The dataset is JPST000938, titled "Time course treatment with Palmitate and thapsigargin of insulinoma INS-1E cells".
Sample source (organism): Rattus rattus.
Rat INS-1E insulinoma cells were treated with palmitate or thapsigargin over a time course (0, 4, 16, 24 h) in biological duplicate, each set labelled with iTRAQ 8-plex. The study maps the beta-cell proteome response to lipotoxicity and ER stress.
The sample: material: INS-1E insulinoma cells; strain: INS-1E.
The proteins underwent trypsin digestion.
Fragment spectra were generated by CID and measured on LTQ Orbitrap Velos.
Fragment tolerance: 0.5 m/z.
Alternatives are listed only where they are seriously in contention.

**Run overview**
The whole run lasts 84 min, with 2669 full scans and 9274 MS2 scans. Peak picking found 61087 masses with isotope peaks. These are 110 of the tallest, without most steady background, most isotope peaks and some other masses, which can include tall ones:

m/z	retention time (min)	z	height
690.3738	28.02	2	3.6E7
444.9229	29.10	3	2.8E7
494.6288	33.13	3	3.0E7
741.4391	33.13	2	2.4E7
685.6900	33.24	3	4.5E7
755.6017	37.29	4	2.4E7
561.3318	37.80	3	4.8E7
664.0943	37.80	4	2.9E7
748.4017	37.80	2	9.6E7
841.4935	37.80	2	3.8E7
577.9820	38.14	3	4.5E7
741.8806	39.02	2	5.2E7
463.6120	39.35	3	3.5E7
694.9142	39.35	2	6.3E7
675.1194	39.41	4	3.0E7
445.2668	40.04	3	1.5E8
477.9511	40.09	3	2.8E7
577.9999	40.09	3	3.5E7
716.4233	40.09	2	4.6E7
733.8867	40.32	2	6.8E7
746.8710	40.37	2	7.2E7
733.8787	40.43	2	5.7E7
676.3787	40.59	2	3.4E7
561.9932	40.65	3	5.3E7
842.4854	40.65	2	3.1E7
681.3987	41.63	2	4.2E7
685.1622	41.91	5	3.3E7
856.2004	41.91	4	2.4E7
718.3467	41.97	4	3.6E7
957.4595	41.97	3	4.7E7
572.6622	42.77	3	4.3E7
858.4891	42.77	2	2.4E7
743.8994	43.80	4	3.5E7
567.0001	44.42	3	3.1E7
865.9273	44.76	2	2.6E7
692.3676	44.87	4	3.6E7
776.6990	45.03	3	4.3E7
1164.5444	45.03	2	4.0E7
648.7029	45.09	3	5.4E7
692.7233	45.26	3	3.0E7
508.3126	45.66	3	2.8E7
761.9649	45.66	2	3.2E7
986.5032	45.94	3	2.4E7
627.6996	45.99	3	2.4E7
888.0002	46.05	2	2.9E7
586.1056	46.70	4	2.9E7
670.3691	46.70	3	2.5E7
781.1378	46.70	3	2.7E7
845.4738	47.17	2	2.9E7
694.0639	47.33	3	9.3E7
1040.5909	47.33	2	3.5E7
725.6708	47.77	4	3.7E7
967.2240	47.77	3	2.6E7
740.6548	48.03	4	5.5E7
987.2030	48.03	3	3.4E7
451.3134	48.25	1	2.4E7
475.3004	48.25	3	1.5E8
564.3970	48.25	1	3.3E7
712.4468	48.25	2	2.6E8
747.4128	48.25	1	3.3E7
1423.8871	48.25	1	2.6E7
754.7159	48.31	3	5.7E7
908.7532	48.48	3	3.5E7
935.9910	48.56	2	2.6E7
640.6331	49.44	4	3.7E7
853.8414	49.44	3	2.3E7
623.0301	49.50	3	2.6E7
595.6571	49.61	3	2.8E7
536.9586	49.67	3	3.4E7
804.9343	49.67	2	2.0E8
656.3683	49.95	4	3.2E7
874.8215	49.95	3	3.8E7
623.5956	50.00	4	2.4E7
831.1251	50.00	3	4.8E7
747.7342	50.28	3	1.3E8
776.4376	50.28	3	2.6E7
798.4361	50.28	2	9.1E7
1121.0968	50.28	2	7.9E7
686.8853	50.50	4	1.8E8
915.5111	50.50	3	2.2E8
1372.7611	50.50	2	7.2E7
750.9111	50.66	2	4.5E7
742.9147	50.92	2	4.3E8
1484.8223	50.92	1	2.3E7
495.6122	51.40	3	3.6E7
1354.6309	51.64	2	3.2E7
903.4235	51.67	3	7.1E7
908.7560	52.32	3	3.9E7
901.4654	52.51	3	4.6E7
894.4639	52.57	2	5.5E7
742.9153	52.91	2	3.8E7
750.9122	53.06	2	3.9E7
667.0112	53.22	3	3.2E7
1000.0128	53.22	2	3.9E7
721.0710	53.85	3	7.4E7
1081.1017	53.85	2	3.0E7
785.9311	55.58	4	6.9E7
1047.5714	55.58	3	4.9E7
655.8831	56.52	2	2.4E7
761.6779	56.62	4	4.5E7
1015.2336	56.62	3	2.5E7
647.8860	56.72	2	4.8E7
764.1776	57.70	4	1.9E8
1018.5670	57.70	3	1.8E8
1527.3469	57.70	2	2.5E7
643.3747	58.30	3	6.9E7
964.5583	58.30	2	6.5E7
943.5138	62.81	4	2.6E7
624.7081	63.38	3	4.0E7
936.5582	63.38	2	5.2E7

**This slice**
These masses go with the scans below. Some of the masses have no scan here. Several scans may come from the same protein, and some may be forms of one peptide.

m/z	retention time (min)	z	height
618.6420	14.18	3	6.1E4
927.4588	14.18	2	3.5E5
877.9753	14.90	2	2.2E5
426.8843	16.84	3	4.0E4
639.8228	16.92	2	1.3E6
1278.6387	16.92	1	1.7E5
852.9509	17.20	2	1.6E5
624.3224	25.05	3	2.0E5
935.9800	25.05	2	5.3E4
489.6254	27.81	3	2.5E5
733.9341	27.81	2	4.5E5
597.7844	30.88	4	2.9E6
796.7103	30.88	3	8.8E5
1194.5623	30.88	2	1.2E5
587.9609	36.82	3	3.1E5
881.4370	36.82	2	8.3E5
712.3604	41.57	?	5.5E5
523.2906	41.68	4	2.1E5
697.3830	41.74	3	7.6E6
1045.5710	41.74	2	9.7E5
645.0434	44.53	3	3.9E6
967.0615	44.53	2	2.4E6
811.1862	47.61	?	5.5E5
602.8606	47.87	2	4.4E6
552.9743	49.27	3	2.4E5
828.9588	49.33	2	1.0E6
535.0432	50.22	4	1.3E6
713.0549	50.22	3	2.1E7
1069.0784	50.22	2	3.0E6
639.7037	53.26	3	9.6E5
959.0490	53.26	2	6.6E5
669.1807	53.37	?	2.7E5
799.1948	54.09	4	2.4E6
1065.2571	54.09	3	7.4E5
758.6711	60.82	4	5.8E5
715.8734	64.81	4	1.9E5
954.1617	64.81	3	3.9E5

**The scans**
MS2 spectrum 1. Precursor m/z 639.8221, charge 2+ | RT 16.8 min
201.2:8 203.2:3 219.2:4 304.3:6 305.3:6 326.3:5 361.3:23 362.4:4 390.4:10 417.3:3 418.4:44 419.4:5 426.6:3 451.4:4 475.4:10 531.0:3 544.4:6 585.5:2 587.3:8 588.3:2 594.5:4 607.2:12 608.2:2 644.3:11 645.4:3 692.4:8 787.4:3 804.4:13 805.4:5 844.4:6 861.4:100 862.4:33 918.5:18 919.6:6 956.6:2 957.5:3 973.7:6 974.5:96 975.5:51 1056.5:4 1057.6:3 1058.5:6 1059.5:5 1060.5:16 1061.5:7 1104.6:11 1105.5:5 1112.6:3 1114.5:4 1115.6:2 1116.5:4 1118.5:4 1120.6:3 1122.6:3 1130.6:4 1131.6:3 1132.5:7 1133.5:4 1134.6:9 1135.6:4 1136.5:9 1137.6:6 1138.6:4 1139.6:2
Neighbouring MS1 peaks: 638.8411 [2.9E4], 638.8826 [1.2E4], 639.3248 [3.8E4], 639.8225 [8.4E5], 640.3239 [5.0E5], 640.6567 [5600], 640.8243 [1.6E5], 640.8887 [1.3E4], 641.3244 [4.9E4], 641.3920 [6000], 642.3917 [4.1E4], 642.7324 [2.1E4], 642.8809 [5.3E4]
Best match: (itraq8)-LGC(cam)GPEGER 0.99
Source protein: Protein kinase C alpha type (Prkca, P05696, Rattus norvegicus) (or a close relative)
Interpreted peaks:
  304.3 y2
  361.3 y3
  587.3 y5
  644.3 y6
  804.4 y7
  861.4 y8
  418.4 b1
  475.4 b2
  692.4 b4
  918.5 b6
  1104.6 b8
  787.4 y7-NH3
  844.4 y8-NH3
  957.5 b7-H2O
  390.4 a1
  362.4 y3 M+1
  419.4 b1 M+1
  588.3 y5 M+1
  645.4 y6 M+1
  805.4 y7 M+1
  862.4 y8 M+1
  919.6 b6 M+1
  1105.5 b8 M+1

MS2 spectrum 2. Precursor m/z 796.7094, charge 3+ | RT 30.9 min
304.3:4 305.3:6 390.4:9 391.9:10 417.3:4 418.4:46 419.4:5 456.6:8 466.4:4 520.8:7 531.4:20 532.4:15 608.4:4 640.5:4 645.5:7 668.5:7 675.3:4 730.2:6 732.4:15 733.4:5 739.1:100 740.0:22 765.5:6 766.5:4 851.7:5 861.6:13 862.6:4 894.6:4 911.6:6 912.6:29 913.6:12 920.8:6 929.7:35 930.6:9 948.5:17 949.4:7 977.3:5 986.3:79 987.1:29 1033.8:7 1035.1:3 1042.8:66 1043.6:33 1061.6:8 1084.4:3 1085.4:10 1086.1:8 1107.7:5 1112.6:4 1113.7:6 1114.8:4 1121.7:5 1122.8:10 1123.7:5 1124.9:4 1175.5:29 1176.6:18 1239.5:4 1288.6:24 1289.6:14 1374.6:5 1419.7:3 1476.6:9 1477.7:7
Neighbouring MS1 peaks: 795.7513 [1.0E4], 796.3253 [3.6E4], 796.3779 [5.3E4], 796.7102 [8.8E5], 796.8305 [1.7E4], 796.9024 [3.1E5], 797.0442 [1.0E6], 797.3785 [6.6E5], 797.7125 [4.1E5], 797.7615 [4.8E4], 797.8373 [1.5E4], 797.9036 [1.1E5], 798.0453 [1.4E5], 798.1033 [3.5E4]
Best match: (itraq8)-IIHEDGYSEEEC(cam)RQYR 0.99
Source protein: Guanine nucleotide-binding protein G(i) subunit alpha-2 (Gnai2, P04897, Rattus norvegicus)
Interpreted peaks:
  466.4 y3
  391.9 y5(2+)
  911.6 y6
  520.8 y7(2+)
  1419.7 y10
  1476.6 y11
  739.1 y11(2+)
  929.7 y14(2+)
  986.3 y15(2+)
  418.4 b1
  531.4 b2
  668.5 b3
  912.6 b5
  1107.7 b15(2+)
  1239.5 y9-NH3
  640.5 a3
  390.4 a1 or b4-H2O(2+)
  419.4 b1 M+1
  913.6 b5 M+1

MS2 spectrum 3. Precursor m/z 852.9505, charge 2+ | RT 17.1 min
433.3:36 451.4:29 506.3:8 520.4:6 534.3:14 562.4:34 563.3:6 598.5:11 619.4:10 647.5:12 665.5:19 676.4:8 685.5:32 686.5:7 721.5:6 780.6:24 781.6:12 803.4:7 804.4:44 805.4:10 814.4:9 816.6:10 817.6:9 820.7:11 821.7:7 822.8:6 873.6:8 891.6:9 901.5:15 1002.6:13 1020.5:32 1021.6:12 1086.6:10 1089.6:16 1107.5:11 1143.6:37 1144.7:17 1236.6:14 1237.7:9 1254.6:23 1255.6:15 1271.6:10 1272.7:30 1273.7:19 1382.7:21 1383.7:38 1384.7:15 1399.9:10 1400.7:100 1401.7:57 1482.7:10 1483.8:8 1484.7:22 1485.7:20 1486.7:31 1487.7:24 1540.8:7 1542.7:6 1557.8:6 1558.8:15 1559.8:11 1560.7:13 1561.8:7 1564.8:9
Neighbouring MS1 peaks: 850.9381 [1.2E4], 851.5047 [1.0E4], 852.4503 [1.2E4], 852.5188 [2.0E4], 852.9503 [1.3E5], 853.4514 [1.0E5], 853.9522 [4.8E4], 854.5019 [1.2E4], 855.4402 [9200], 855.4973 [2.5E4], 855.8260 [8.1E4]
Best match: (itraq8)-QEGGQSESFK(itraq8) 0.99
Source protein: Probable ATP-dependent RNA helicase DDX46 (Ddx46, Q62780, Rattus norvegicus)
Interpreted peaks:
  451.4 y1
  598.5 y2
  685.5 y3
  814.4 y4
  901.5 y5
  1086.6 y7
  1143.6 y8
  1272.7 y9
  433.3 b1
  562.4 b2
  619.4 b3
  676.4 b4
  804.4 b5
  891.6 b6
  1020.5 b7
  1107.5 b8
  1254.6 b9
  506.3 y6-H2O(2+)
  1089.6 b8-H2O
  1236.6 b9-H2O
  534.3 a2
  563.3 b2 M+1
  686.5 y3 M+1
  805.4 b5 M+1
  1021.6 b7 M+1
  1144.7 y8 M+1
  1237.7 b9-H2O M+1
  1255.6 b9 M+1
  1273.7 y9 M+1

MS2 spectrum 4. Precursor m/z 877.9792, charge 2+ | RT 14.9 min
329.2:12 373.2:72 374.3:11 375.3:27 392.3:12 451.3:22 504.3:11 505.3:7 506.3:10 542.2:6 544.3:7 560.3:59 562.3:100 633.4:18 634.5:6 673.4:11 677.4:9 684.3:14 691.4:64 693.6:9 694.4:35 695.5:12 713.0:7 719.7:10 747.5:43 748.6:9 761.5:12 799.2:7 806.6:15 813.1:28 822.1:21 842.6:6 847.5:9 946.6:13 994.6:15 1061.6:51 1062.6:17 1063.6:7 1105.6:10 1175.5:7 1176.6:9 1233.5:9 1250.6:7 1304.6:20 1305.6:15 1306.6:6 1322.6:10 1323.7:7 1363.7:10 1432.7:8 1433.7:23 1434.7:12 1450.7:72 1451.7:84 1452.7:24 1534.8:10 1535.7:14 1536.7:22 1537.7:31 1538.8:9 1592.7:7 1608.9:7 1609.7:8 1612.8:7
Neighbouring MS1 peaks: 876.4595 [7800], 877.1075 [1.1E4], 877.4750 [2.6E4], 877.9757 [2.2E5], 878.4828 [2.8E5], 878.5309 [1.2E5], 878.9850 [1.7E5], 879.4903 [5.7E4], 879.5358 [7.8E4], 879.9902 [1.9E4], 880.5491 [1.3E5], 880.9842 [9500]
Best match: (itraq8)-SLQQNADNEK(itraq8) 0.99
Source protein: Receptor-type tyrosine-protein phosphatase N2 (Ptprn2, Q63475, Rattus norvegicus)
Interpreted peaks:
  451.3 y1
  694.4 y3
  994.6 y6
  1250.6 y8
  1363.7 y9
  392.3 b1
  633.4 b3
  761.5 b4
  946.6 b6
  1061.6 b7
  1175.5 b8
  1304.6 b9
  677.4 y3-NH3
  1105.6 y7-NH3
  1233.5 y8-NH3
  673.4 y9-H2O(2+)
  847.5 a5
  634.5 b3 M+1
  695.5 y3 M+1
  1062.6 b7 M+1
  1305.6 b9 M+1

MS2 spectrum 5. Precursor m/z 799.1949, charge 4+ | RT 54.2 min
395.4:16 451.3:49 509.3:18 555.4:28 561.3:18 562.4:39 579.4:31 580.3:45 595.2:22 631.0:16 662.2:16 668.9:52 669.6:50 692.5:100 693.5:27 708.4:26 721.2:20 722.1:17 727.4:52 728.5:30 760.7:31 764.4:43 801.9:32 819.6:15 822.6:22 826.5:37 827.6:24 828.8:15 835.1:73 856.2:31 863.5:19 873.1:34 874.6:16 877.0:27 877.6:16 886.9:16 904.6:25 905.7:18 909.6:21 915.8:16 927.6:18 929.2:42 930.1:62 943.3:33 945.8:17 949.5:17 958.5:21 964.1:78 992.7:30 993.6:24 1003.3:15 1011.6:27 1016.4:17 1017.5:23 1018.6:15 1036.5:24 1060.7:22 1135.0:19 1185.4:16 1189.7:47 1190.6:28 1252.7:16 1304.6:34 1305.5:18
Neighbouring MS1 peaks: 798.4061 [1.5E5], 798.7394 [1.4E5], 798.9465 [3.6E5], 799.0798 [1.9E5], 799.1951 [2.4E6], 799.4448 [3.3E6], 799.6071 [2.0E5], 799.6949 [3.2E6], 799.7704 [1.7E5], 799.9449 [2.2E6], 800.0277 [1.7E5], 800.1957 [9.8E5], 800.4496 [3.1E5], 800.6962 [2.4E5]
Best match: (itraq8)-GFAFVTFDDHDSVDK(itraq8)IVIQK(itraq8) 0.99
Source protein: Heterogeneous nuclear ribonucleoprotein A1 (Hnrnpa1, P04256, Rattus norvegicus)
Interpreted peaks:
  451.3 y1
  579.4 y2
  692.5 y3
  904.6 y5
  819.6 y9(2+)
  877.0 y10(2+)
  945.8 y11(2+)
  631.0 y11(3+)
  1003.3 y12(2+)
  1060.7 y13(2+)
  509.3 b2
  580.3 b3
  727.4 b4
  826.5 b5
  927.6 b6
  1189.7 b8
  1304.6 b9
  721.2 b10(2+)
  822.6 b12(2+)
  929.2 b14(2+)
  764.4 b15(3+)
  801.9 b16(3+)
  835.1 b17(3+)
  562.4 b3-H2O or y2-NH3
  693.5 y3 M+1
  728.5 b4 M+1
  827.6 b5 M+1
  905.7 y5 M+1
  1190.6 b8 M+1
  1305.5 b9 M+1

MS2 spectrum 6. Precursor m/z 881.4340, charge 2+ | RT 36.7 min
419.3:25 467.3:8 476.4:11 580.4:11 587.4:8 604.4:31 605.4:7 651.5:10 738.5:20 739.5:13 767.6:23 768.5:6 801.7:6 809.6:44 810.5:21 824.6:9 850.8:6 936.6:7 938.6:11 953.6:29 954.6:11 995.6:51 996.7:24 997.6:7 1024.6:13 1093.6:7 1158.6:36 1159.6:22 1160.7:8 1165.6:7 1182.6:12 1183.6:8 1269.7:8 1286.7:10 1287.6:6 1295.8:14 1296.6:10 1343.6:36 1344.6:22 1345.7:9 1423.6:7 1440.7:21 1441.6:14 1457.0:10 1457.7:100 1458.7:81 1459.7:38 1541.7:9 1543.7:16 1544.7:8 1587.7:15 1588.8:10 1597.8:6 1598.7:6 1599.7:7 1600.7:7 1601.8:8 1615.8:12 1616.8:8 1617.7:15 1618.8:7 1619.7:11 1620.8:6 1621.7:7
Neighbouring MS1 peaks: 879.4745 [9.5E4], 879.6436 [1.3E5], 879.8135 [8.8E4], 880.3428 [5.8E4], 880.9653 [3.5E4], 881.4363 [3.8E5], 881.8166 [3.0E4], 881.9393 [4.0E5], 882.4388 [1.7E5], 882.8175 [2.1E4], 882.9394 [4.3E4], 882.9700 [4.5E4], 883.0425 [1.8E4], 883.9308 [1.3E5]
Best match: (itraq8)-NGQYGEASALYER 0.99
Source protein: Mitochondrial import receptor subunit TOM34 (Tomm34, Q3KRD5, Rattus norvegicus)
Interpreted peaks:
  467.3 y3
  580.4 y4
  651.5 y5
  738.5 y6
  809.6 y7
  938.6 y8
  995.6 y9
  1158.6 y10
  1286.7 y11
  1343.6 y12
  419.3 b1
  476.4 b2
  604.4 b3
  767.6 b4
  824.6 b5
  953.6 b6
  1024.6 b7
  1182.6 b9
  1295.8 b10
  1587.7 b12
  1269.7 y11-NH3
  587.4 b3-NH3
  936.6 b6-NH3
  1093.6 b8-H2O
  1165.6 b9-NH3
  605.4 b3 M+1
  768.5 b4 M+1
  810.5 y7 M+1
  954.6 b6 M+1
  996.7 y9 M+1
  1159.6 y10 M+1
  1183.6 b9 M+1
  1287.6 y11 M+1
  1296.6 b10 M+1
  1344.6 y12 M+1
  1588.8 b12 M+1

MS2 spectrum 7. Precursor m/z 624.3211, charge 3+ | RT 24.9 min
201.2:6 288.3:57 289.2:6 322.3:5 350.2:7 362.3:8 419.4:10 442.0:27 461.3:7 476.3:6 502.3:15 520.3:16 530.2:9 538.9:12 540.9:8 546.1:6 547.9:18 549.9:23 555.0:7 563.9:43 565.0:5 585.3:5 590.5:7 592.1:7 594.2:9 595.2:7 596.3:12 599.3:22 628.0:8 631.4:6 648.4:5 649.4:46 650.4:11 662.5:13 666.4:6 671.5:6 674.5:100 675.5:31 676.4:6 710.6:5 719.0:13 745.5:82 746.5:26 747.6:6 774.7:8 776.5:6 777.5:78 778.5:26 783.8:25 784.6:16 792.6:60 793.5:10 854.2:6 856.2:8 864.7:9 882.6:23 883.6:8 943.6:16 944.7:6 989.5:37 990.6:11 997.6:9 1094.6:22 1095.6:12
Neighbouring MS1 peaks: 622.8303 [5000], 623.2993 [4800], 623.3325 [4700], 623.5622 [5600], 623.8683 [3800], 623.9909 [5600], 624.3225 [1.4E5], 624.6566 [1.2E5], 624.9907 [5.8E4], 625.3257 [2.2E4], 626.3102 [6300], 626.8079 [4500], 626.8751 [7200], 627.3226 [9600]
Best match: (itraq8)-GGTEQPDHAGSLELR 0.99
Source protein: Arf-GAP with Rho-GAP domain, ANK repeat and PH domain-containing protein 1 (Arap1, A0A8I6AQA1, Rattus norvegicus)
Interpreted peaks:
  288.3 y2
  674.5 y6
  745.5 y7
  882.6 y8
  442.0 y8(2+)
  997.6 y9
  1094.6 y10
  547.9 y10(2+)
  362.3 b1
  419.4 b2
  520.3 b3
  649.4 b4
  777.5 b5
  989.5 b7
  563.9 b8(2+)
  628.0 b10(2+)
  671.5 b11(2+)
  792.6 b13(2+)
  538.9 y10-H2O(2+)
  502.3 b3-H2O
  631.4 b4-H2O
  555.0 b8-H2O(2+)
  590.5 b9-H2O(2+)
  662.5 b11-H2O(2+)
  719.0 b12-H2O(2+)
  599.3 b9(2+) or y5-H2O
  650.4 b4 M+1
  675.5 y6 M+1
  746.5 y7 M+1
  778.5 b5 M+1
  883.6 y8 M+1
  990.6 b7 M+1
  1095.6 y10 M+1

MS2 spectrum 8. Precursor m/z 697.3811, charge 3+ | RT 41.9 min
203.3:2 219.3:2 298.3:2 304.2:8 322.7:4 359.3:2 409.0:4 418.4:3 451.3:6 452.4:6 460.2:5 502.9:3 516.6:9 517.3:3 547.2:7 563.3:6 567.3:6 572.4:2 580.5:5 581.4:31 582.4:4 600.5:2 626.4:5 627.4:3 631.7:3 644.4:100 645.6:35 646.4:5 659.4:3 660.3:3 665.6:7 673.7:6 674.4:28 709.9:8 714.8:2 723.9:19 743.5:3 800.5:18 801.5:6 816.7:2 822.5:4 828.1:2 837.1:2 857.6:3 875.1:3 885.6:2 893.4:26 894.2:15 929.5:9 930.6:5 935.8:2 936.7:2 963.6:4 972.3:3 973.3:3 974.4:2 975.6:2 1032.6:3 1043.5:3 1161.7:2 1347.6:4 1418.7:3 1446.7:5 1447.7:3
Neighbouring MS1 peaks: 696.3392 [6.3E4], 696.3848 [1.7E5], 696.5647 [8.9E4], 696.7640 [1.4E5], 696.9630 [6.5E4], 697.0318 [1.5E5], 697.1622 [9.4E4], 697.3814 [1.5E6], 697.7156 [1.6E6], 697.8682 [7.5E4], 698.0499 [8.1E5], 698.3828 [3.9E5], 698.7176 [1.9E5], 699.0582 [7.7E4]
Best match: (itraq8)-IRLESEEEGVPSTAIR 0.99
Source protein: Cyclin-dependent kinase 1 (Cdk1, P39951, Rattus norvegicus)
Interpreted peaks:
  359.3 y3
  460.2 y4
  547.2 y5
  644.4 y6
  322.7 y6(2+)
  743.5 y7
  800.5 y8
  929.5 y9
  837.1 y15(2+)
  418.4 b1
  816.7 b4
  1032.6 b6
  516.6 b6(2+)
  1161.7 b7
  581.4 b7(2+)
  1347.6 b9
  674.4 b9(2+)
  1446.7 b10
  723.9 b10(2+)
  626.4 y6-H2O
  885.6 b5-H2O
  659.4 a3
  893.4 b14-H2O(2+) or b14-NH3(2+)
  645.6 y6 M+1
  801.5 y8 M+1
  930.6 y9 M+1
  1447.7 b10 M+1

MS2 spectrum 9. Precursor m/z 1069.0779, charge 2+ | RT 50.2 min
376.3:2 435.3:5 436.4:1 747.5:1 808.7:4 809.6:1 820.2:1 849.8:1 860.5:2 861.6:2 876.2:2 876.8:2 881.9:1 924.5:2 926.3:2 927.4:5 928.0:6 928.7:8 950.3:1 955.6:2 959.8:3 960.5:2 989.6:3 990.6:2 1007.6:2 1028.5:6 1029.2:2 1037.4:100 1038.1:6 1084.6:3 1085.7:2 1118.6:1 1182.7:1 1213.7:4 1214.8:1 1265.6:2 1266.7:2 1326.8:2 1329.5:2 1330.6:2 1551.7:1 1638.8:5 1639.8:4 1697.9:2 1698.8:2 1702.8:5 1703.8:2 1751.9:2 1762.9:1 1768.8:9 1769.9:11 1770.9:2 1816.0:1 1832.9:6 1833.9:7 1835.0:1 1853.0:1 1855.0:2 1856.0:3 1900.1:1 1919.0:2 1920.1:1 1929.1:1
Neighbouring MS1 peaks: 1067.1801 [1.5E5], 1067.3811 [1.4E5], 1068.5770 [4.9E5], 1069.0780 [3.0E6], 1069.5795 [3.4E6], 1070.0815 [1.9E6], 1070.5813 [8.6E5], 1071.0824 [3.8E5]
Best match: (itraq8)-AK(itraq8)FEELNM(ox)DLFR 0.90
Source protein: Endoplasmic reticulum chaperone BiP (Hspa5, P06761, Rattus norvegicus)
Interpreted peaks:
  435.3 y3
  376.3 b1
  808.7 b2
  955.6 b3
  1084.6 b4
  1213.7 b5
  1702.8 b9
  436.4 y3 M+1
  809.6 b2 M+1
  1085.7 b4 M+1
  1214.8 b5 M+1
  1703.8 b9 M+1

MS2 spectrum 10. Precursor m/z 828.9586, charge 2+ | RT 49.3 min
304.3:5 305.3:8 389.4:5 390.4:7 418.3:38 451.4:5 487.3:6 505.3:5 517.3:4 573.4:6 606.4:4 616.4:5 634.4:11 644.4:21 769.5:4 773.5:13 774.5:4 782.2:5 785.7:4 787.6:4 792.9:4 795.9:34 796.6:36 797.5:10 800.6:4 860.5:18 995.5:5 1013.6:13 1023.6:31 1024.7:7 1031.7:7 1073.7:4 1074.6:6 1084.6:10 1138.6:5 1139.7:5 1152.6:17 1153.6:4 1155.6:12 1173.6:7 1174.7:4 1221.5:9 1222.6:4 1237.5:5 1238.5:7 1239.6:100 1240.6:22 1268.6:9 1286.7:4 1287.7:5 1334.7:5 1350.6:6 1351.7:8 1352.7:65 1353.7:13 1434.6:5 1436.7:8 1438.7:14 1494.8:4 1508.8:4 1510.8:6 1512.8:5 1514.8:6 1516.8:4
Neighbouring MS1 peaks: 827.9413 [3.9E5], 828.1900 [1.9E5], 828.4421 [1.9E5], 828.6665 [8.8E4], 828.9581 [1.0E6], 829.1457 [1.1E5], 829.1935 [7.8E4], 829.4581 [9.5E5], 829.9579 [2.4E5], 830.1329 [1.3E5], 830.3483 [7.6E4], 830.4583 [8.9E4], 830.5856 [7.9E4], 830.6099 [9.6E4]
Best match: (itraq8)-ISEYSEAAITIR 0.99
Source protein: Probable ATP-dependent RNA helicase DDX46 (Ddx46, Q62780, Rattus norvegicus)
Interpreted peaks:
  389.4 y3
  573.4 y5
  644.4 y6
  773.5 y7
  860.5 y8
  1023.6 y9
  1152.6 y10
  1239.6 y11
  418.3 b1
  505.3 b2
  634.4 b3
  1013.6 b6
  1084.6 b7
  1155.6 b8
  1268.6 b9
  487.3 b2-H2O
  616.4 b3-H2O
  995.5 b6-H2O
  1351.7 b10-H2O
  390.4 a1
  606.4 a3
  769.5 a4
  774.5 y7 M+1
  1024.7 y9 M+1
  1153.6 y10 M+1
  1240.6 y11 M+1

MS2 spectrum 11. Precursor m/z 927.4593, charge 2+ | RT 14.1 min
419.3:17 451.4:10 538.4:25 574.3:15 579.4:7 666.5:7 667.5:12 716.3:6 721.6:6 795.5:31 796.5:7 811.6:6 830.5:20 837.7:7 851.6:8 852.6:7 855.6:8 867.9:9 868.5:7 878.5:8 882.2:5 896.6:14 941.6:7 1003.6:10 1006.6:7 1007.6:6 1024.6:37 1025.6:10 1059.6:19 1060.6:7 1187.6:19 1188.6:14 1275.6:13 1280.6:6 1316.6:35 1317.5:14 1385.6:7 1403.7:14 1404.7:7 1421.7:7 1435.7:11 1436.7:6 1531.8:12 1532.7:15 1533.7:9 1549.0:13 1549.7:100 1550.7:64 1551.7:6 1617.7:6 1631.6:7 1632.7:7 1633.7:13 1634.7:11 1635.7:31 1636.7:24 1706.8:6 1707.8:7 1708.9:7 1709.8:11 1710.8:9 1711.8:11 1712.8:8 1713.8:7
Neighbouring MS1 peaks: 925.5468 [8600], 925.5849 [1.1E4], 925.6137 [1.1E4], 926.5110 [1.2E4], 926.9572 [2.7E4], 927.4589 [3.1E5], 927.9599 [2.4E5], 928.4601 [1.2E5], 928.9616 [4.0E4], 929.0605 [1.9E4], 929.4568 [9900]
Best match: (itraq8)-NC(cam)SETQYESK(itraq8) 0.99
Source protein: 14-3-3 protein gamma (Ywhag, P61983, Rattus norvegicus)
Interpreted peaks:
  451.4 y1
  538.4 y2
  667.5 y3
  830.5 y4
  1059.6 y6
  1275.6 y8
  1435.7 y9
  419.3 b1
  579.4 b2
  666.5 b3
  795.5 b4
  896.6 b5
  1024.6 b6
  1187.6 b7
  1316.6 b8
  1403.7 b9
  941.6 y5-NH3
  1006.6 b6-H2O
  1385.6 b9-H2O
  868.5 a5
  796.5 b4 M+1
  1025.6 b6 M+1
  1060.6 y6 M+1
  1317.5 b8 M+1
  1404.7 b9 M+1
  1436.7 y9 M+1

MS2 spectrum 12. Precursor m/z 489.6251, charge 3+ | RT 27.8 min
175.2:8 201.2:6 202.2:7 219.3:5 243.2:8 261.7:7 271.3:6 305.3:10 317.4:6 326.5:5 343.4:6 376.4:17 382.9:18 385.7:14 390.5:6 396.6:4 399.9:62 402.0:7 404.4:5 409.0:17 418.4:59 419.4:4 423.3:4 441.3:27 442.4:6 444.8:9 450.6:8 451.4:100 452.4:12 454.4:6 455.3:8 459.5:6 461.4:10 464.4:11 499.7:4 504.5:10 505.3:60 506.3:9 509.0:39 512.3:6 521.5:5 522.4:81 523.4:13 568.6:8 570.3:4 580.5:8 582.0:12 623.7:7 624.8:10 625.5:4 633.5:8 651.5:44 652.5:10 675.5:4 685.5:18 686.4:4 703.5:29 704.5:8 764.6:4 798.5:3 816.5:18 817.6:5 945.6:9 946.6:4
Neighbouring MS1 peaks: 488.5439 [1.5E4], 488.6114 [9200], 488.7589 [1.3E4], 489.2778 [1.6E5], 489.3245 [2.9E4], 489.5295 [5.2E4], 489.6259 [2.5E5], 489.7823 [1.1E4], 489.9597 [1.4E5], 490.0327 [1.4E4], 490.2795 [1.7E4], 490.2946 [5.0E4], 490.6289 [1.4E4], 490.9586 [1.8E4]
Best match: (itraq8)-AEPTLEAK(itraq8) 0.99
Source protein: Protein transport protein sec16 (Sec16a, A0A8I5ZTA3, Rattus norvegicus)
Interpreted peaks:
  451.4 y1
  522.4 y2
  261.7 y2(2+)
  651.5 y3
  764.6 y4
  382.9 y4(2+)
  376.4 b1
  505.3 b2
  703.5 b4
  816.5 b5
  409.0 b5(2+)
  509.0 b7(2+)
  504.5 y2-H2O
  633.5 y3-H2O
  685.5 b4-H2O
  798.5 b5-H2O
  399.9 b5-H2O(2+)
  464.4 b6-H2O(2+)
  945.6 b6 or y6-NH3
  452.4 y1 M+1
  506.3 b2 M+1
  523.4 y2 M+1
  652.5 y3 M+1
  686.4 b4-H2O M+1
  704.5 b4 M+1
  817.6 b5 M+1

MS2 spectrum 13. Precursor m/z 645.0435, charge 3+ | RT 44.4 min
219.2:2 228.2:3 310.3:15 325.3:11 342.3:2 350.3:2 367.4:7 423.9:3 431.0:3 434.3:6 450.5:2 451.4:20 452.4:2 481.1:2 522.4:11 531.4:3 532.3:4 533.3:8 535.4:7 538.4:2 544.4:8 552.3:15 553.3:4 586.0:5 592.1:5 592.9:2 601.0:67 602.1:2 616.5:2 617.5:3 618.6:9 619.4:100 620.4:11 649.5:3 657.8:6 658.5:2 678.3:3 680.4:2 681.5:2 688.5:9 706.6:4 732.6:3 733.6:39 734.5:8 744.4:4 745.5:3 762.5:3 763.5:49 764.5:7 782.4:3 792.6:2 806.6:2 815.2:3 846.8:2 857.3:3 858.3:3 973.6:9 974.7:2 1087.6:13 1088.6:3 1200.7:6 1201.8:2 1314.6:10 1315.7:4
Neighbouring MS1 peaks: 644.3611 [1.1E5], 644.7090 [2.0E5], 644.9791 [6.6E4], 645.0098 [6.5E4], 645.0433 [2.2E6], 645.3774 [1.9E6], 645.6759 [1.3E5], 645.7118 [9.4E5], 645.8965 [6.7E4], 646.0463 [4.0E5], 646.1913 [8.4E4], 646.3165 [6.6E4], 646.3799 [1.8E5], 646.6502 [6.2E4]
Best match: (itraq8)-EVTEPLNLNPAK(itraq8) 0.99
Source protein: N-acylneuraminate cytidylyltransferase (Cmas, P69060, Rattus norvegicus)
Interpreted peaks:
  451.4 y1
  522.4 y2
  619.4 y3
  310.3 y3(2+)
  733.6 y4
  367.4 y4(2+)
  423.9 y5(2+)
  586.0 y8(2+)
  533.3 b2
  763.5 b4
  973.6 b6
  1087.6 b7
  544.4 b7(2+)
  1200.7 b8
  601.0 b8(2+)
  1314.6 b9
  706.6 b10(2+)
  535.4 b7-H2O(2+)
  452.4 y1 M+1
  620.4 y3 M+1
  734.5 y4 M+1
  764.5 b4 M+1
  974.7 b6 M+1
  1088.6 b7 M+1
  1201.8 b8 M+1
  1315.7 b9 M+1

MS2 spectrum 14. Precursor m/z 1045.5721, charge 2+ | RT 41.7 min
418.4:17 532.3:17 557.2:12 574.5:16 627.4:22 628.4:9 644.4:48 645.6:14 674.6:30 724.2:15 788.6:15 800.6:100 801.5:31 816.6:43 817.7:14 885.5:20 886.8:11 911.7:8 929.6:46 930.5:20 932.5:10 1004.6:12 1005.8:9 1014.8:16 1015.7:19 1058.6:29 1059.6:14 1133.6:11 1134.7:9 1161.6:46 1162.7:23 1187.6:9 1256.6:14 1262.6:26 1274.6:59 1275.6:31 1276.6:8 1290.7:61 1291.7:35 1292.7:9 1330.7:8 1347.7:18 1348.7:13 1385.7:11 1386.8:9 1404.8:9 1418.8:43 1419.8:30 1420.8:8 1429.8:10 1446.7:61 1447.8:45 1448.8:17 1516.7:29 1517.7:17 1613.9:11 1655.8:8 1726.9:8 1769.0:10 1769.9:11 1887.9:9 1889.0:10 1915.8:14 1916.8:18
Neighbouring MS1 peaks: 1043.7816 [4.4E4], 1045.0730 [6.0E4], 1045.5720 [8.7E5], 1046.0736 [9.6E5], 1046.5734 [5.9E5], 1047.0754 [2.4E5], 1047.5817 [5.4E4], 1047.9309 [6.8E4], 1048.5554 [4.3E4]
Same neutral mass as scan 8, at another charge and at about the same time. Recurring here: that scan's b4, b7, b9, b9(2+), b10, y6, y8 and y9.
Best match: (itraq8)-IRLESEEEGVPSTAIR 0.99
Source protein: Cyclin-dependent kinase 1 (Cdk1, P39951, Rattus norvegicus)
Interpreted peaks:
  644.4 y6
  800.6 y8
  929.6 y9
  1058.6 y10
  1187.6 y11
  1274.6 y12
  1516.7 y14
  418.4 b1
  574.5 b2
  816.6 b4
  1161.6 b7
  1290.7 b8
  1347.7 b9
  674.6 b9(2+)
  1446.7 b10
  627.4 y6-NH3
  911.7 y9-H2O
  1256.6 y12-H2O
  1385.7 y13-H2O
  1655.8 y15-NH3
  885.5 b5-H2O
  1015.7 b6-NH3
  1330.7 b9-NH3
  1429.8 b10-NH3
  1613.9 b12-NH3
  788.6 a4
  1004.6 a6
  1133.6 a7
  628.4 y6-NH3 M+1
  645.6 y6 M+1
  801.5 y8 M+1
  817.7 b4 M+1
  930.5 y9 M+1
  1059.6 y10 M+1
  1162.7 b7 M+1
  1275.6 y12 M+1
  1291.7 b8 M+1
  1348.7 b9 M+1
  1386.8 y13-H2O M+1
  1447.8 b10 M+1
  1517.7 y14 M+1

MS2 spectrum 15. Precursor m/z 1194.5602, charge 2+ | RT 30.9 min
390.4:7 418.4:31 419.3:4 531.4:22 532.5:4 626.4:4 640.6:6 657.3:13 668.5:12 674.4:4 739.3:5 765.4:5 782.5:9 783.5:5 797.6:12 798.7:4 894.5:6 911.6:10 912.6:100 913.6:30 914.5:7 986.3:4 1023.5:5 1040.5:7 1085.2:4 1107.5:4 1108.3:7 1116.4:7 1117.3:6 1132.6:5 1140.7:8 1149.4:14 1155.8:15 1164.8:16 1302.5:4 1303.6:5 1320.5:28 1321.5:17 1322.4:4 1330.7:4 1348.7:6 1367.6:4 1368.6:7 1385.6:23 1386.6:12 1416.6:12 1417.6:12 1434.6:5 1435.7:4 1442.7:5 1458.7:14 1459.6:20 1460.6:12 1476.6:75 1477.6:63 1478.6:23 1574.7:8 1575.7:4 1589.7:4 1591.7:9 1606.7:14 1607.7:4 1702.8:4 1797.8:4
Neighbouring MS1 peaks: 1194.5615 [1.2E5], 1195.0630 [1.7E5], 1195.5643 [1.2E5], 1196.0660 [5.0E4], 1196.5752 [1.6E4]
The same neutral mass as scan 2, at another charge and at about the same time. Recurring here: that scan's b1, b2, b3, b5, y6 and y11.
Best match: (itraq8)-IIHEDGYSEEEC(cam)RQYR 0.99
Source protein: Guanine nucleotide-binding protein G(i) subunit alpha-2 (Gnai2, P04897, Rattus norvegicus)
Interpreted peaks:
  782.5 y5
  911.6 y6
  1040.5 y7
  1476.6 y11
  1591.7 y12
  418.4 b1
  531.4 b2
  668.5 b3
  797.6 b4
  912.6 b5
  1132.6 b7
  1348.7 b9
  1606.7 b11
  765.4 y5-NH3
  1023.5 y7-NH3
  1458.7 y11-H2O
  1574.7 y12-NH3
  1702.8 y13-H2O
  1330.7 b9-H2O
  390.4 a1
  640.6 a3
  1459.6 y11-NH3 or b10-H2O
  419.3 b1 M+1
  532.5 b2 M+1
  783.5 y5 M+1
  798.7 b4 M+1
  913.6 b5 M+1
  1477.6 y11 M+1
  1575.7 y12-NH3 M+1
  1607.7 b11 M+1

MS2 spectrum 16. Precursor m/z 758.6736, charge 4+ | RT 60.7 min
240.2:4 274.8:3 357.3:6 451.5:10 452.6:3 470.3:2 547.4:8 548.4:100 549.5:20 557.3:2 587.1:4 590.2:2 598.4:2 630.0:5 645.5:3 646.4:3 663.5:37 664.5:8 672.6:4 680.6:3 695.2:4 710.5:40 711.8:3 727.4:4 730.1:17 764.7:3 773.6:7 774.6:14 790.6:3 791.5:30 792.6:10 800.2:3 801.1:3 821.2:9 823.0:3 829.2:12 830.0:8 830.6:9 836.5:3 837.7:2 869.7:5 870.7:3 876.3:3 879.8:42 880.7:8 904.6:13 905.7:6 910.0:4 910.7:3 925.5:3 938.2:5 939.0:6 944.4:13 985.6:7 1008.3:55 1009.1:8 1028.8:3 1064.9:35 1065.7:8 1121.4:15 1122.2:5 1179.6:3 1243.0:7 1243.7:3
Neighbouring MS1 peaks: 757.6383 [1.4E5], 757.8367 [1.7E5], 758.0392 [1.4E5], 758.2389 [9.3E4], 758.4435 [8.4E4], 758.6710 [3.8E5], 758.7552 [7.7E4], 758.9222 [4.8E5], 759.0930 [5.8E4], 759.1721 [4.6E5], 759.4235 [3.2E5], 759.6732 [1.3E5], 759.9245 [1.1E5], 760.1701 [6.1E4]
Best match: (itraq8)-IGDYVQQHGGVSLVEQLLQDPK(itraq8) 0.99
Source protein: Histidine--tRNA ligase, cytoplasmic (Hars1, Q4QQV4, Rattus norvegicus)
Interpreted peaks:
  451.5 y1
  548.4 y2
  274.8 y2(2+)
  663.5 y3
  791.5 y4
  904.6 y5
  680.6 b10(2+)
  730.1 b11(2+)
  879.8 b14(2+)
  944.4 b15(2+)
  1008.3 b16(2+)
  1064.9 b17(2+)
  1121.4 b18(2+)
  645.5 y3-H2O
  774.6 y4-NH3
  821.2 b13-H2O(2+)
  452.6 y1 M+1
  549.5 y2 M+1
  664.5 y3 M+1
  792.6 y4 M+1
  905.7 y5 M+1

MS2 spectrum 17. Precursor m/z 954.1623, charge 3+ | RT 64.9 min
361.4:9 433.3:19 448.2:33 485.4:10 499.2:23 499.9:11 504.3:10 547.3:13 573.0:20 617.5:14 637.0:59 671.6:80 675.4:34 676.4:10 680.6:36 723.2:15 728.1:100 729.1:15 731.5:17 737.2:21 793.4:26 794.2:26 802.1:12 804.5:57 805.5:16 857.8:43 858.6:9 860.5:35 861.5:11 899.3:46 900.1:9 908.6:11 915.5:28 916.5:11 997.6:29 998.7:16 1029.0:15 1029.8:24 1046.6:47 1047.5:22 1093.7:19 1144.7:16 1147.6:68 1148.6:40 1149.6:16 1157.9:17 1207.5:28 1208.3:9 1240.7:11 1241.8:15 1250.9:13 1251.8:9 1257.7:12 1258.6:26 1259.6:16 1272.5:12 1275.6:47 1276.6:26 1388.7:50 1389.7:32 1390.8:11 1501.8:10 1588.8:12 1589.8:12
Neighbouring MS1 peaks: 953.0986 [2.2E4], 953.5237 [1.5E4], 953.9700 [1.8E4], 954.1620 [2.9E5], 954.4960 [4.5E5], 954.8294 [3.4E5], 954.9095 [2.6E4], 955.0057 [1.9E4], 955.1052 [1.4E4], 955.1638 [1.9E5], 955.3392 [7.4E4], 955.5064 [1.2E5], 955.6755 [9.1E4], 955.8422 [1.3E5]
Best match: (itraq8)-QALNEHFQSILQTLEEQVSGER 0.99
Source protein: Amyloid beta precursor like protein 1 (Aplp1, A6J9X4, Rattus norvegicus)
Interpreted peaks:
  361.4 y3
  448.2 y4
  547.3 y5
  675.4 y6
  804.5 y7
  1046.6 y9
  1147.6 y10
  1275.6 y11
  1388.7 y12
  1501.8 y13
  1588.8 y14
  433.3 b1
  504.3 b2
  617.5 b3
  731.5 b4
  860.5 b5
  997.6 b6
  1144.7 b7
  573.0 b7(2+)
  637.0 b8(2+)
  680.6 b9(2+)
  737.2 b10(2+)
  793.4 b11(2+)
  857.8 b12(2+)
  1029.0 b15(2+)
  1093.7 b16(2+)
  1157.9 b17(2+)
  1207.5 b18(2+)
  1250.9 b19(2+)
  915.5 y8-H2O
  1257.7 y11-H2O
  1258.6 y11-NH3
  899.3 b13-H2O(2+)
  1241.8 b19-H2O(2+)
  676.4 y6 M+1
  805.5 y7 M+1
  861.5 b5 M+1
  998.7 b6 M+1
  1047.5 y9 M+1
  1148.6 y10 M+1
  1259.6 y11-NH3 M+1
  1276.6 y11 M+1
  1389.7 y12 M+1
  1589.8 y14 M+1

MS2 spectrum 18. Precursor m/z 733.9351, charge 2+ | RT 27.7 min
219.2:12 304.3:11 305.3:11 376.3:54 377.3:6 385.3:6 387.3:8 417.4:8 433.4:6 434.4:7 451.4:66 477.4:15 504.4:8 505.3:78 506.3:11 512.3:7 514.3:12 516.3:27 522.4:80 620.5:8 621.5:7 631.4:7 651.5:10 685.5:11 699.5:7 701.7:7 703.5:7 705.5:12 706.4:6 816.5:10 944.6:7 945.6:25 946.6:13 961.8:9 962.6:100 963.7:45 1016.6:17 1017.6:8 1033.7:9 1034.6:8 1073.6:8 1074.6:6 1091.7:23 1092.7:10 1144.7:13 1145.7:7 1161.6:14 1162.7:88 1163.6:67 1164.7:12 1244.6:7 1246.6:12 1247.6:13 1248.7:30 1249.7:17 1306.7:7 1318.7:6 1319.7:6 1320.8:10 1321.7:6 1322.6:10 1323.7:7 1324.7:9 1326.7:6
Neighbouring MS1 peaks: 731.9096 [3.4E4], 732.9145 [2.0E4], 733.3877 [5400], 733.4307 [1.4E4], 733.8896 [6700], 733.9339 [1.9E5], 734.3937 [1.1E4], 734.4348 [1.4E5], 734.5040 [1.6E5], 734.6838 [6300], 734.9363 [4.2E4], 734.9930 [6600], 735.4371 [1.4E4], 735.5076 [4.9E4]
The same neutral mass as scan 12, at another charge and at about the same time. Recurring here: that scan's b1, b2, b4, b5, y1, y2 and y3.
Best match: (itraq8)-AEPTLEAK(itraq8) 0.99
Source protein: Protein transport protein sec16 (Sec16a, A0A8I5ZTA3, Rattus norvegicus)
Interpreted peaks:
  451.4 y1
  522.4 y2
  651.5 y3
  962.6 y6
  1091.7 y7
  376.3 b1
  505.3 b2
  703.5 b4
  816.5 b5
  945.6 b6
  1016.6 b7
  434.4 y1-NH3
  504.4 y2-H2O
  944.6 y6-H2O
  1073.6 y7-H2O
  685.5 b4-H2O
  477.4 a2
  377.3 b1 M+1
  506.3 b2 M+1
  946.6 b6 M+1
  963.7 y6 M+1
  1017.6 b7 M+1
  1092.7 y7 M+1

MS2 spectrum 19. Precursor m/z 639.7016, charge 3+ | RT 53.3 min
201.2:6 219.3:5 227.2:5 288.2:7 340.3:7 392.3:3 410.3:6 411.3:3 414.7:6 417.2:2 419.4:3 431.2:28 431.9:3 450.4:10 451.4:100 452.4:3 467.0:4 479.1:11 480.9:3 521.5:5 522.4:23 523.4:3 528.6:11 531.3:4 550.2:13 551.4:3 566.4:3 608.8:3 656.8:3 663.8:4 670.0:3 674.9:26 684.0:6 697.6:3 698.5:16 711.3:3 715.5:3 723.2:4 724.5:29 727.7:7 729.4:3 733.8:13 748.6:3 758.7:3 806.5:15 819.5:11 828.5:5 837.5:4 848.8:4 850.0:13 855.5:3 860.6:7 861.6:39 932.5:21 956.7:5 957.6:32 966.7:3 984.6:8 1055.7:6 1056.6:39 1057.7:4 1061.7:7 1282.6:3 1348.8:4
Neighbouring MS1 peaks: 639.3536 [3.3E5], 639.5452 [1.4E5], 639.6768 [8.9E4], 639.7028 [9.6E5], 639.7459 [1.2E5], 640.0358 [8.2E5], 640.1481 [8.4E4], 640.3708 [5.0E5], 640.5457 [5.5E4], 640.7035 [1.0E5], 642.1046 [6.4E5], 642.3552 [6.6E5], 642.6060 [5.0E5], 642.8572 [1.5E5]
Best match: (itraq8)-NFYVEVPELAK(itraq8) 0.99
Source protein: Probable ATP-dependent RNA helicase DDX46 (Ddx46, Q62780, Rattus norvegicus)
Interpreted peaks:
  451.4 y1
  522.4 y2
  861.6 y5
  431.2 y5(2+)
  480.9 y6(2+)
  419.4 b1
  566.4 b2
  729.4 b3
  828.5 b4
  957.6 b5
  479.1 b5(2+)
  1056.6 b6
  528.6 b6(2+)
  1282.6 b8
  698.5 b9(2+)
  733.8 b10(2+)
  452.4 y1 M+1
  523.4 y2 M+1
  1057.7 b6 M+1

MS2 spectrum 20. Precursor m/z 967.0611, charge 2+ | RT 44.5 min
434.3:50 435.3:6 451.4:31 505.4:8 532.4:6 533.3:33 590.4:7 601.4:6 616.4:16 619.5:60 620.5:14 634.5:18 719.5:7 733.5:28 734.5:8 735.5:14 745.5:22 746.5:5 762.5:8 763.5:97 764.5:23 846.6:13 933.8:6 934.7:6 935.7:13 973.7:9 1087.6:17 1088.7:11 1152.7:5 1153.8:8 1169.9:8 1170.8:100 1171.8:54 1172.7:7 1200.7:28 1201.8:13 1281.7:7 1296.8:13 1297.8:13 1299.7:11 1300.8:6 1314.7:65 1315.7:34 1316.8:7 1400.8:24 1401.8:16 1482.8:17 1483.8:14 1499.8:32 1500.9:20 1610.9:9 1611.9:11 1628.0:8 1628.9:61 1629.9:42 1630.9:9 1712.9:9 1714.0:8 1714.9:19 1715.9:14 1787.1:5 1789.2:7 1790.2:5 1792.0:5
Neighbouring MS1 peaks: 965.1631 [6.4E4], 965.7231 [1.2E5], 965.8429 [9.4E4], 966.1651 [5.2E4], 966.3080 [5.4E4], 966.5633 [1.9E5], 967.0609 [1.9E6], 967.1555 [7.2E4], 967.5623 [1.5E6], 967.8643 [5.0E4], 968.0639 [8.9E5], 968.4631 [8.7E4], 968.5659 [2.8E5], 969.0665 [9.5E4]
The same neutral mass as scan 13, in a different charge state and at about the same time. Shared peaks include scan 13's b4, b6, b7, b8, b9, y1, y3 and y4.
Best match: (itraq8)-EVTEPLNLNPAK(itraq8) 0.99
Source protein: N-acylneuraminate cytidylyltransferase (Cmas, P69060, Rattus norvegicus)
Interpreted peaks:
  451.4 y1
  619.5 y3
  733.5 y4
  846.6 y5
  1170.8 y8
  1299.7 y9
  1400.8 y10
  1499.8 y11
  434.3 b1
  533.3 b2
  634.5 b3
  763.5 b4
  973.7 b6
  1087.6 b7
  1200.7 b8
  1314.7 b9
  1482.8 b11
  601.4 y3-H2O
  1152.7 y8-H2O
  1153.8 y8-NH3
  1281.7 y9-H2O
  616.4 b3-H2O
  745.5 b4-H2O
  1296.8 b9-H2O
  1297.8 b9-NH3
  735.5 a4
  435.3 b1 M+1
  620.5 y3 M+1
  734.5 y4 M+1
  764.5 b4 M+1
  1088.7 b7 M+1
  1171.8 y8 M+1
  1201.8 b8 M+1
  1300.8 y9 M+1
  1315.7 b9 M+1
  1401.8 y10 M+1
  1483.8 b11 M+1
  1500.9 y11 M+1

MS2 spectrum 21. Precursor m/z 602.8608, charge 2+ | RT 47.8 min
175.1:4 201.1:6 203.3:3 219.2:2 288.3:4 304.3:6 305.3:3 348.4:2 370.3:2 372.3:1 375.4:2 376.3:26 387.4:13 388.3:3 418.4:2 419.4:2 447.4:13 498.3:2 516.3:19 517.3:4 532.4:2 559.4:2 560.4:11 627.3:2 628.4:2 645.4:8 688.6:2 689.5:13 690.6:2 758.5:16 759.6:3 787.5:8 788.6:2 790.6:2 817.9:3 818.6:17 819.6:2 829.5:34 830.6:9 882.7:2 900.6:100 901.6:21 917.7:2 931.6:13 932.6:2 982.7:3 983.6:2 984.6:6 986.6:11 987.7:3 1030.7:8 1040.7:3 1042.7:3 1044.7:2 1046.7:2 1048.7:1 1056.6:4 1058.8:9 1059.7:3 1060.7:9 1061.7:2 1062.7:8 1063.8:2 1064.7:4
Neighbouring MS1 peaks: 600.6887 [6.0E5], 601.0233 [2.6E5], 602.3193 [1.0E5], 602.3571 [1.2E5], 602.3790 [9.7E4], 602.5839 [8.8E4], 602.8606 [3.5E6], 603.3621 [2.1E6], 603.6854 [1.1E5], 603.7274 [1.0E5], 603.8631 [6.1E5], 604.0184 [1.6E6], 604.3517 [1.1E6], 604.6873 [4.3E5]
Best match: (itraq8)-AALEELVR 0.99
Source protein: Histidine--tRNA ligase, cytoplasmic (Hars1, Q4QQV4, Rattus norvegicus)
Interpreted peaks:
  175.1 y1
  387.4 y3
  516.3 y4
  645.4 y5
  758.5 y6
  829.5 y7
  376.3 b1
  447.4 b2
  560.4 b3
  689.5 b4
  818.6 b5
  931.6 b6
  1030.7 b7
  348.4 a1
  532.4 a3
  388.3 y3 M+1
  517.3 y4 M+1
  690.6 b4 M+1
  759.6 y6 M+1
  819.6 b5 M+1
  830.6 y7 M+1
  932.6 b6 M+1

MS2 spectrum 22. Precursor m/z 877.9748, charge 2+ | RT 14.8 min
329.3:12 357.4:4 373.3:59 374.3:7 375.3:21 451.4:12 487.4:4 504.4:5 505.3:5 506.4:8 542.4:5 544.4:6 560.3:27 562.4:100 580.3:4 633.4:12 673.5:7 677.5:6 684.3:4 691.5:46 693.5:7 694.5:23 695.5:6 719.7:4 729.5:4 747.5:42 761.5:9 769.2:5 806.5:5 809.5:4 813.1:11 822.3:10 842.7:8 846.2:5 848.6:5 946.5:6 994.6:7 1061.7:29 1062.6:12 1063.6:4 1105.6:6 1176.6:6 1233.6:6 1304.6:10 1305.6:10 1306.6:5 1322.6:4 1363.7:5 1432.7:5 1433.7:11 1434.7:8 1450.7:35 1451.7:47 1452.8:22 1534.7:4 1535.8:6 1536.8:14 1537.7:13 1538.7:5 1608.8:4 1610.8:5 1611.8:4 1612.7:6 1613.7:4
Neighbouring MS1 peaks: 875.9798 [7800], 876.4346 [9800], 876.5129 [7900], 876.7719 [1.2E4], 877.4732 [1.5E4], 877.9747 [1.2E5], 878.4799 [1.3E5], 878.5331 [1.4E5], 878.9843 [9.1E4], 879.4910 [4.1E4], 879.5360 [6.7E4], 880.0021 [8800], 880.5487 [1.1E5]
Same precursor as scan 4 and at about the same time. Recurring here: that scan's b4, b6, b7, b9, y1, y3, y6 and y9.
Best match: (itraq8)-SLQQNADNEK(itraq8) 0.99
Source protein: Receptor-type tyrosine-protein phosphatase N2 (Ptprn2, Q63475, Rattus norvegicus)
Interpreted peaks:
  451.4 y1
  580.3 y2
  694.5 y3
  809.5 y4
  994.6 y6
  1363.7 y9
  505.3 b2
  633.4 b3
  761.5 b4
  946.5 b6
  1061.7 b7
  1304.6 b9
  677.5 y3-NH3
  1105.6 y7-NH3
  1233.6 y8-NH3
  487.4 b2-H2O
  695.5 y3 M+1
  1062.6 b7 M+1

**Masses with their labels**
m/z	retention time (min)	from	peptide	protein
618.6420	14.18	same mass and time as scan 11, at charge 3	(itraq8)-NC(cam)SETQYESK(itraq8)	Ywhag
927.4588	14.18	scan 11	(itraq8)-NC(cam)SETQYESK(itraq8)	Ywhag
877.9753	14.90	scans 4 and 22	(itraq8)-SLQQNADNEK(itraq8)	Ptprn2
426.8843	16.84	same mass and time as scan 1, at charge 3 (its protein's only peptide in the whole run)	(itraq8)-LGC(cam)GPEGER	Prkca (or a close relative) (rests on one peptide)
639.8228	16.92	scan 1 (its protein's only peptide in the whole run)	(itraq8)-LGC(cam)GPEGER	Prkca (or a close relative) (rests on one peptide)
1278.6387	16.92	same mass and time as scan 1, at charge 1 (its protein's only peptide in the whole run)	(itraq8)-LGC(cam)GPEGER	Prkca (or a close relative) (rests on one peptide)
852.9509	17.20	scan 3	(itraq8)-QEGGQSESFK(itraq8)	Ddx46
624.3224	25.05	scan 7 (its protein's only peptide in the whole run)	(itraq8)-GGTEQPDHAGSLELR	Arap1 (rests on one peptide)
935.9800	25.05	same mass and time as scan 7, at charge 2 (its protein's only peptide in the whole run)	(itraq8)-GGTEQPDHAGSLELR	Arap1 (rests on one peptide)
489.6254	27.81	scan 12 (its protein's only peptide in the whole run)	(itraq8)-AEPTLEAK(itraq8)	Sec16a (rests on one peptide)
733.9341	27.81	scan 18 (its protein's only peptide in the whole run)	(itraq8)-AEPTLEAK(itraq8)	Sec16a (rests on one peptide)
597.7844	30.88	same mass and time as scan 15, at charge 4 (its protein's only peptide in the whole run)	(itraq8)-IIHEDGYSEEEC(cam)RQYR	Gnai2 (rests on one peptide)
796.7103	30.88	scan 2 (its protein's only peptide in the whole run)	(itraq8)-IIHEDGYSEEEC(cam)RQYR	Gnai2 (rests on one peptide)
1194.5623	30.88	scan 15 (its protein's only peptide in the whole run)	(itraq8)-IIHEDGYSEEEC(cam)RQYR	Gnai2 (rests on one peptide)
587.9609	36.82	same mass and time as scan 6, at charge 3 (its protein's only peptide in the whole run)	(itraq8)-NGQYGEASALYER	Tomm34 (rests on one peptide)
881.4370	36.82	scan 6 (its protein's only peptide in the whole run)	(itraq8)-NGQYGEASALYER	Tomm34 (rests on one peptide)
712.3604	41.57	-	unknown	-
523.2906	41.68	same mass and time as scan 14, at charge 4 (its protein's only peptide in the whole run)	(itraq8)-IRLESEEEGVPSTAIR	Cdk1 (rests on one peptide)
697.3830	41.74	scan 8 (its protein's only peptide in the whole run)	(itraq8)-IRLESEEEGVPSTAIR	Cdk1 (rests on one peptide)
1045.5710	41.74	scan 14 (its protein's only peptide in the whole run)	(itraq8)-IRLESEEEGVPSTAIR	Cdk1 (rests on one peptide)
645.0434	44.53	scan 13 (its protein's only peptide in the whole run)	(itraq8)-EVTEPLNLNPAK(itraq8)	Cmas (rests on one peptide)
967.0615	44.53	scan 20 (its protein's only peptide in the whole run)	(itraq8)-EVTEPLNLNPAK(itraq8)	Cmas (rests on one peptide)
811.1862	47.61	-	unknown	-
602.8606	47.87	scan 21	(itraq8)-AALEELVR	Hars1
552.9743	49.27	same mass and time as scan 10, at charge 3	(itraq8)-ISEYSEAAITIR	Ddx46
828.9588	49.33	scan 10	(itraq8)-ISEYSEAAITIR	Ddx46
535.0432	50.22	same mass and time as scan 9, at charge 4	(itraq8)-AK(itraq8)FEELNM(ox)DLFR	Hspa5
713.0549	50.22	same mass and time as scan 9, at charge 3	(itraq8)-AK(itraq8)FEELNM(ox)DLFR	Hspa5
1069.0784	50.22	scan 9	(itraq8)-AK(itraq8)FEELNM(ox)DLFR	Hspa5
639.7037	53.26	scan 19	(itraq8)-NFYVEVPELAK(itraq8)	Ddx46
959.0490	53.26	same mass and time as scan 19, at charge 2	(itraq8)-NFYVEVPELAK(itraq8)	Ddx46
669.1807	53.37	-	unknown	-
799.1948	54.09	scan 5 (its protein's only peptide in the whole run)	(itraq8)-GFAFVTFDDHDSVDK(itraq8)IVIQK(itraq8)	Hnrnpa1 (rests on one peptide)
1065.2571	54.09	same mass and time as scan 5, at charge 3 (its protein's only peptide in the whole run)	(itraq8)-GFAFVTFDDHDSVDK(itraq8)IVIQK(itraq8)	Hnrnpa1 (rests on one peptide)
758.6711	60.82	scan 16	(itraq8)-IGDYVQQHGGVSLVEQLLQDPK(itraq8)	Hars1
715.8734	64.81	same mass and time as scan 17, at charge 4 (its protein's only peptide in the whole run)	(itraq8)-QALNEHFQSILQTLEEQVSGER	Aplp1 (rests on one peptide)
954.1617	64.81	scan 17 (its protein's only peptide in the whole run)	(itraq8)-QALNEHFQSILQTLEEQVSGER	Aplp1 (rests on one peptide)

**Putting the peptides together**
- Scans 3, 10 and 19: 3 peptides of Probable ATP-dependent RNA helicase DDX46 (Ddx46, Q62780, Rattus norvegicus). These scans cover residues 334-344, 922-931 and 959-970 of its 1032 residues.
- Scans 16 and 21: 2 peptides of Histidine--tRNA ligase, cytoplasmic (Hars1, Q4QQV4, Rattus norvegicus). These scans cover residues 5-12 and 267-288 of its 508 residues.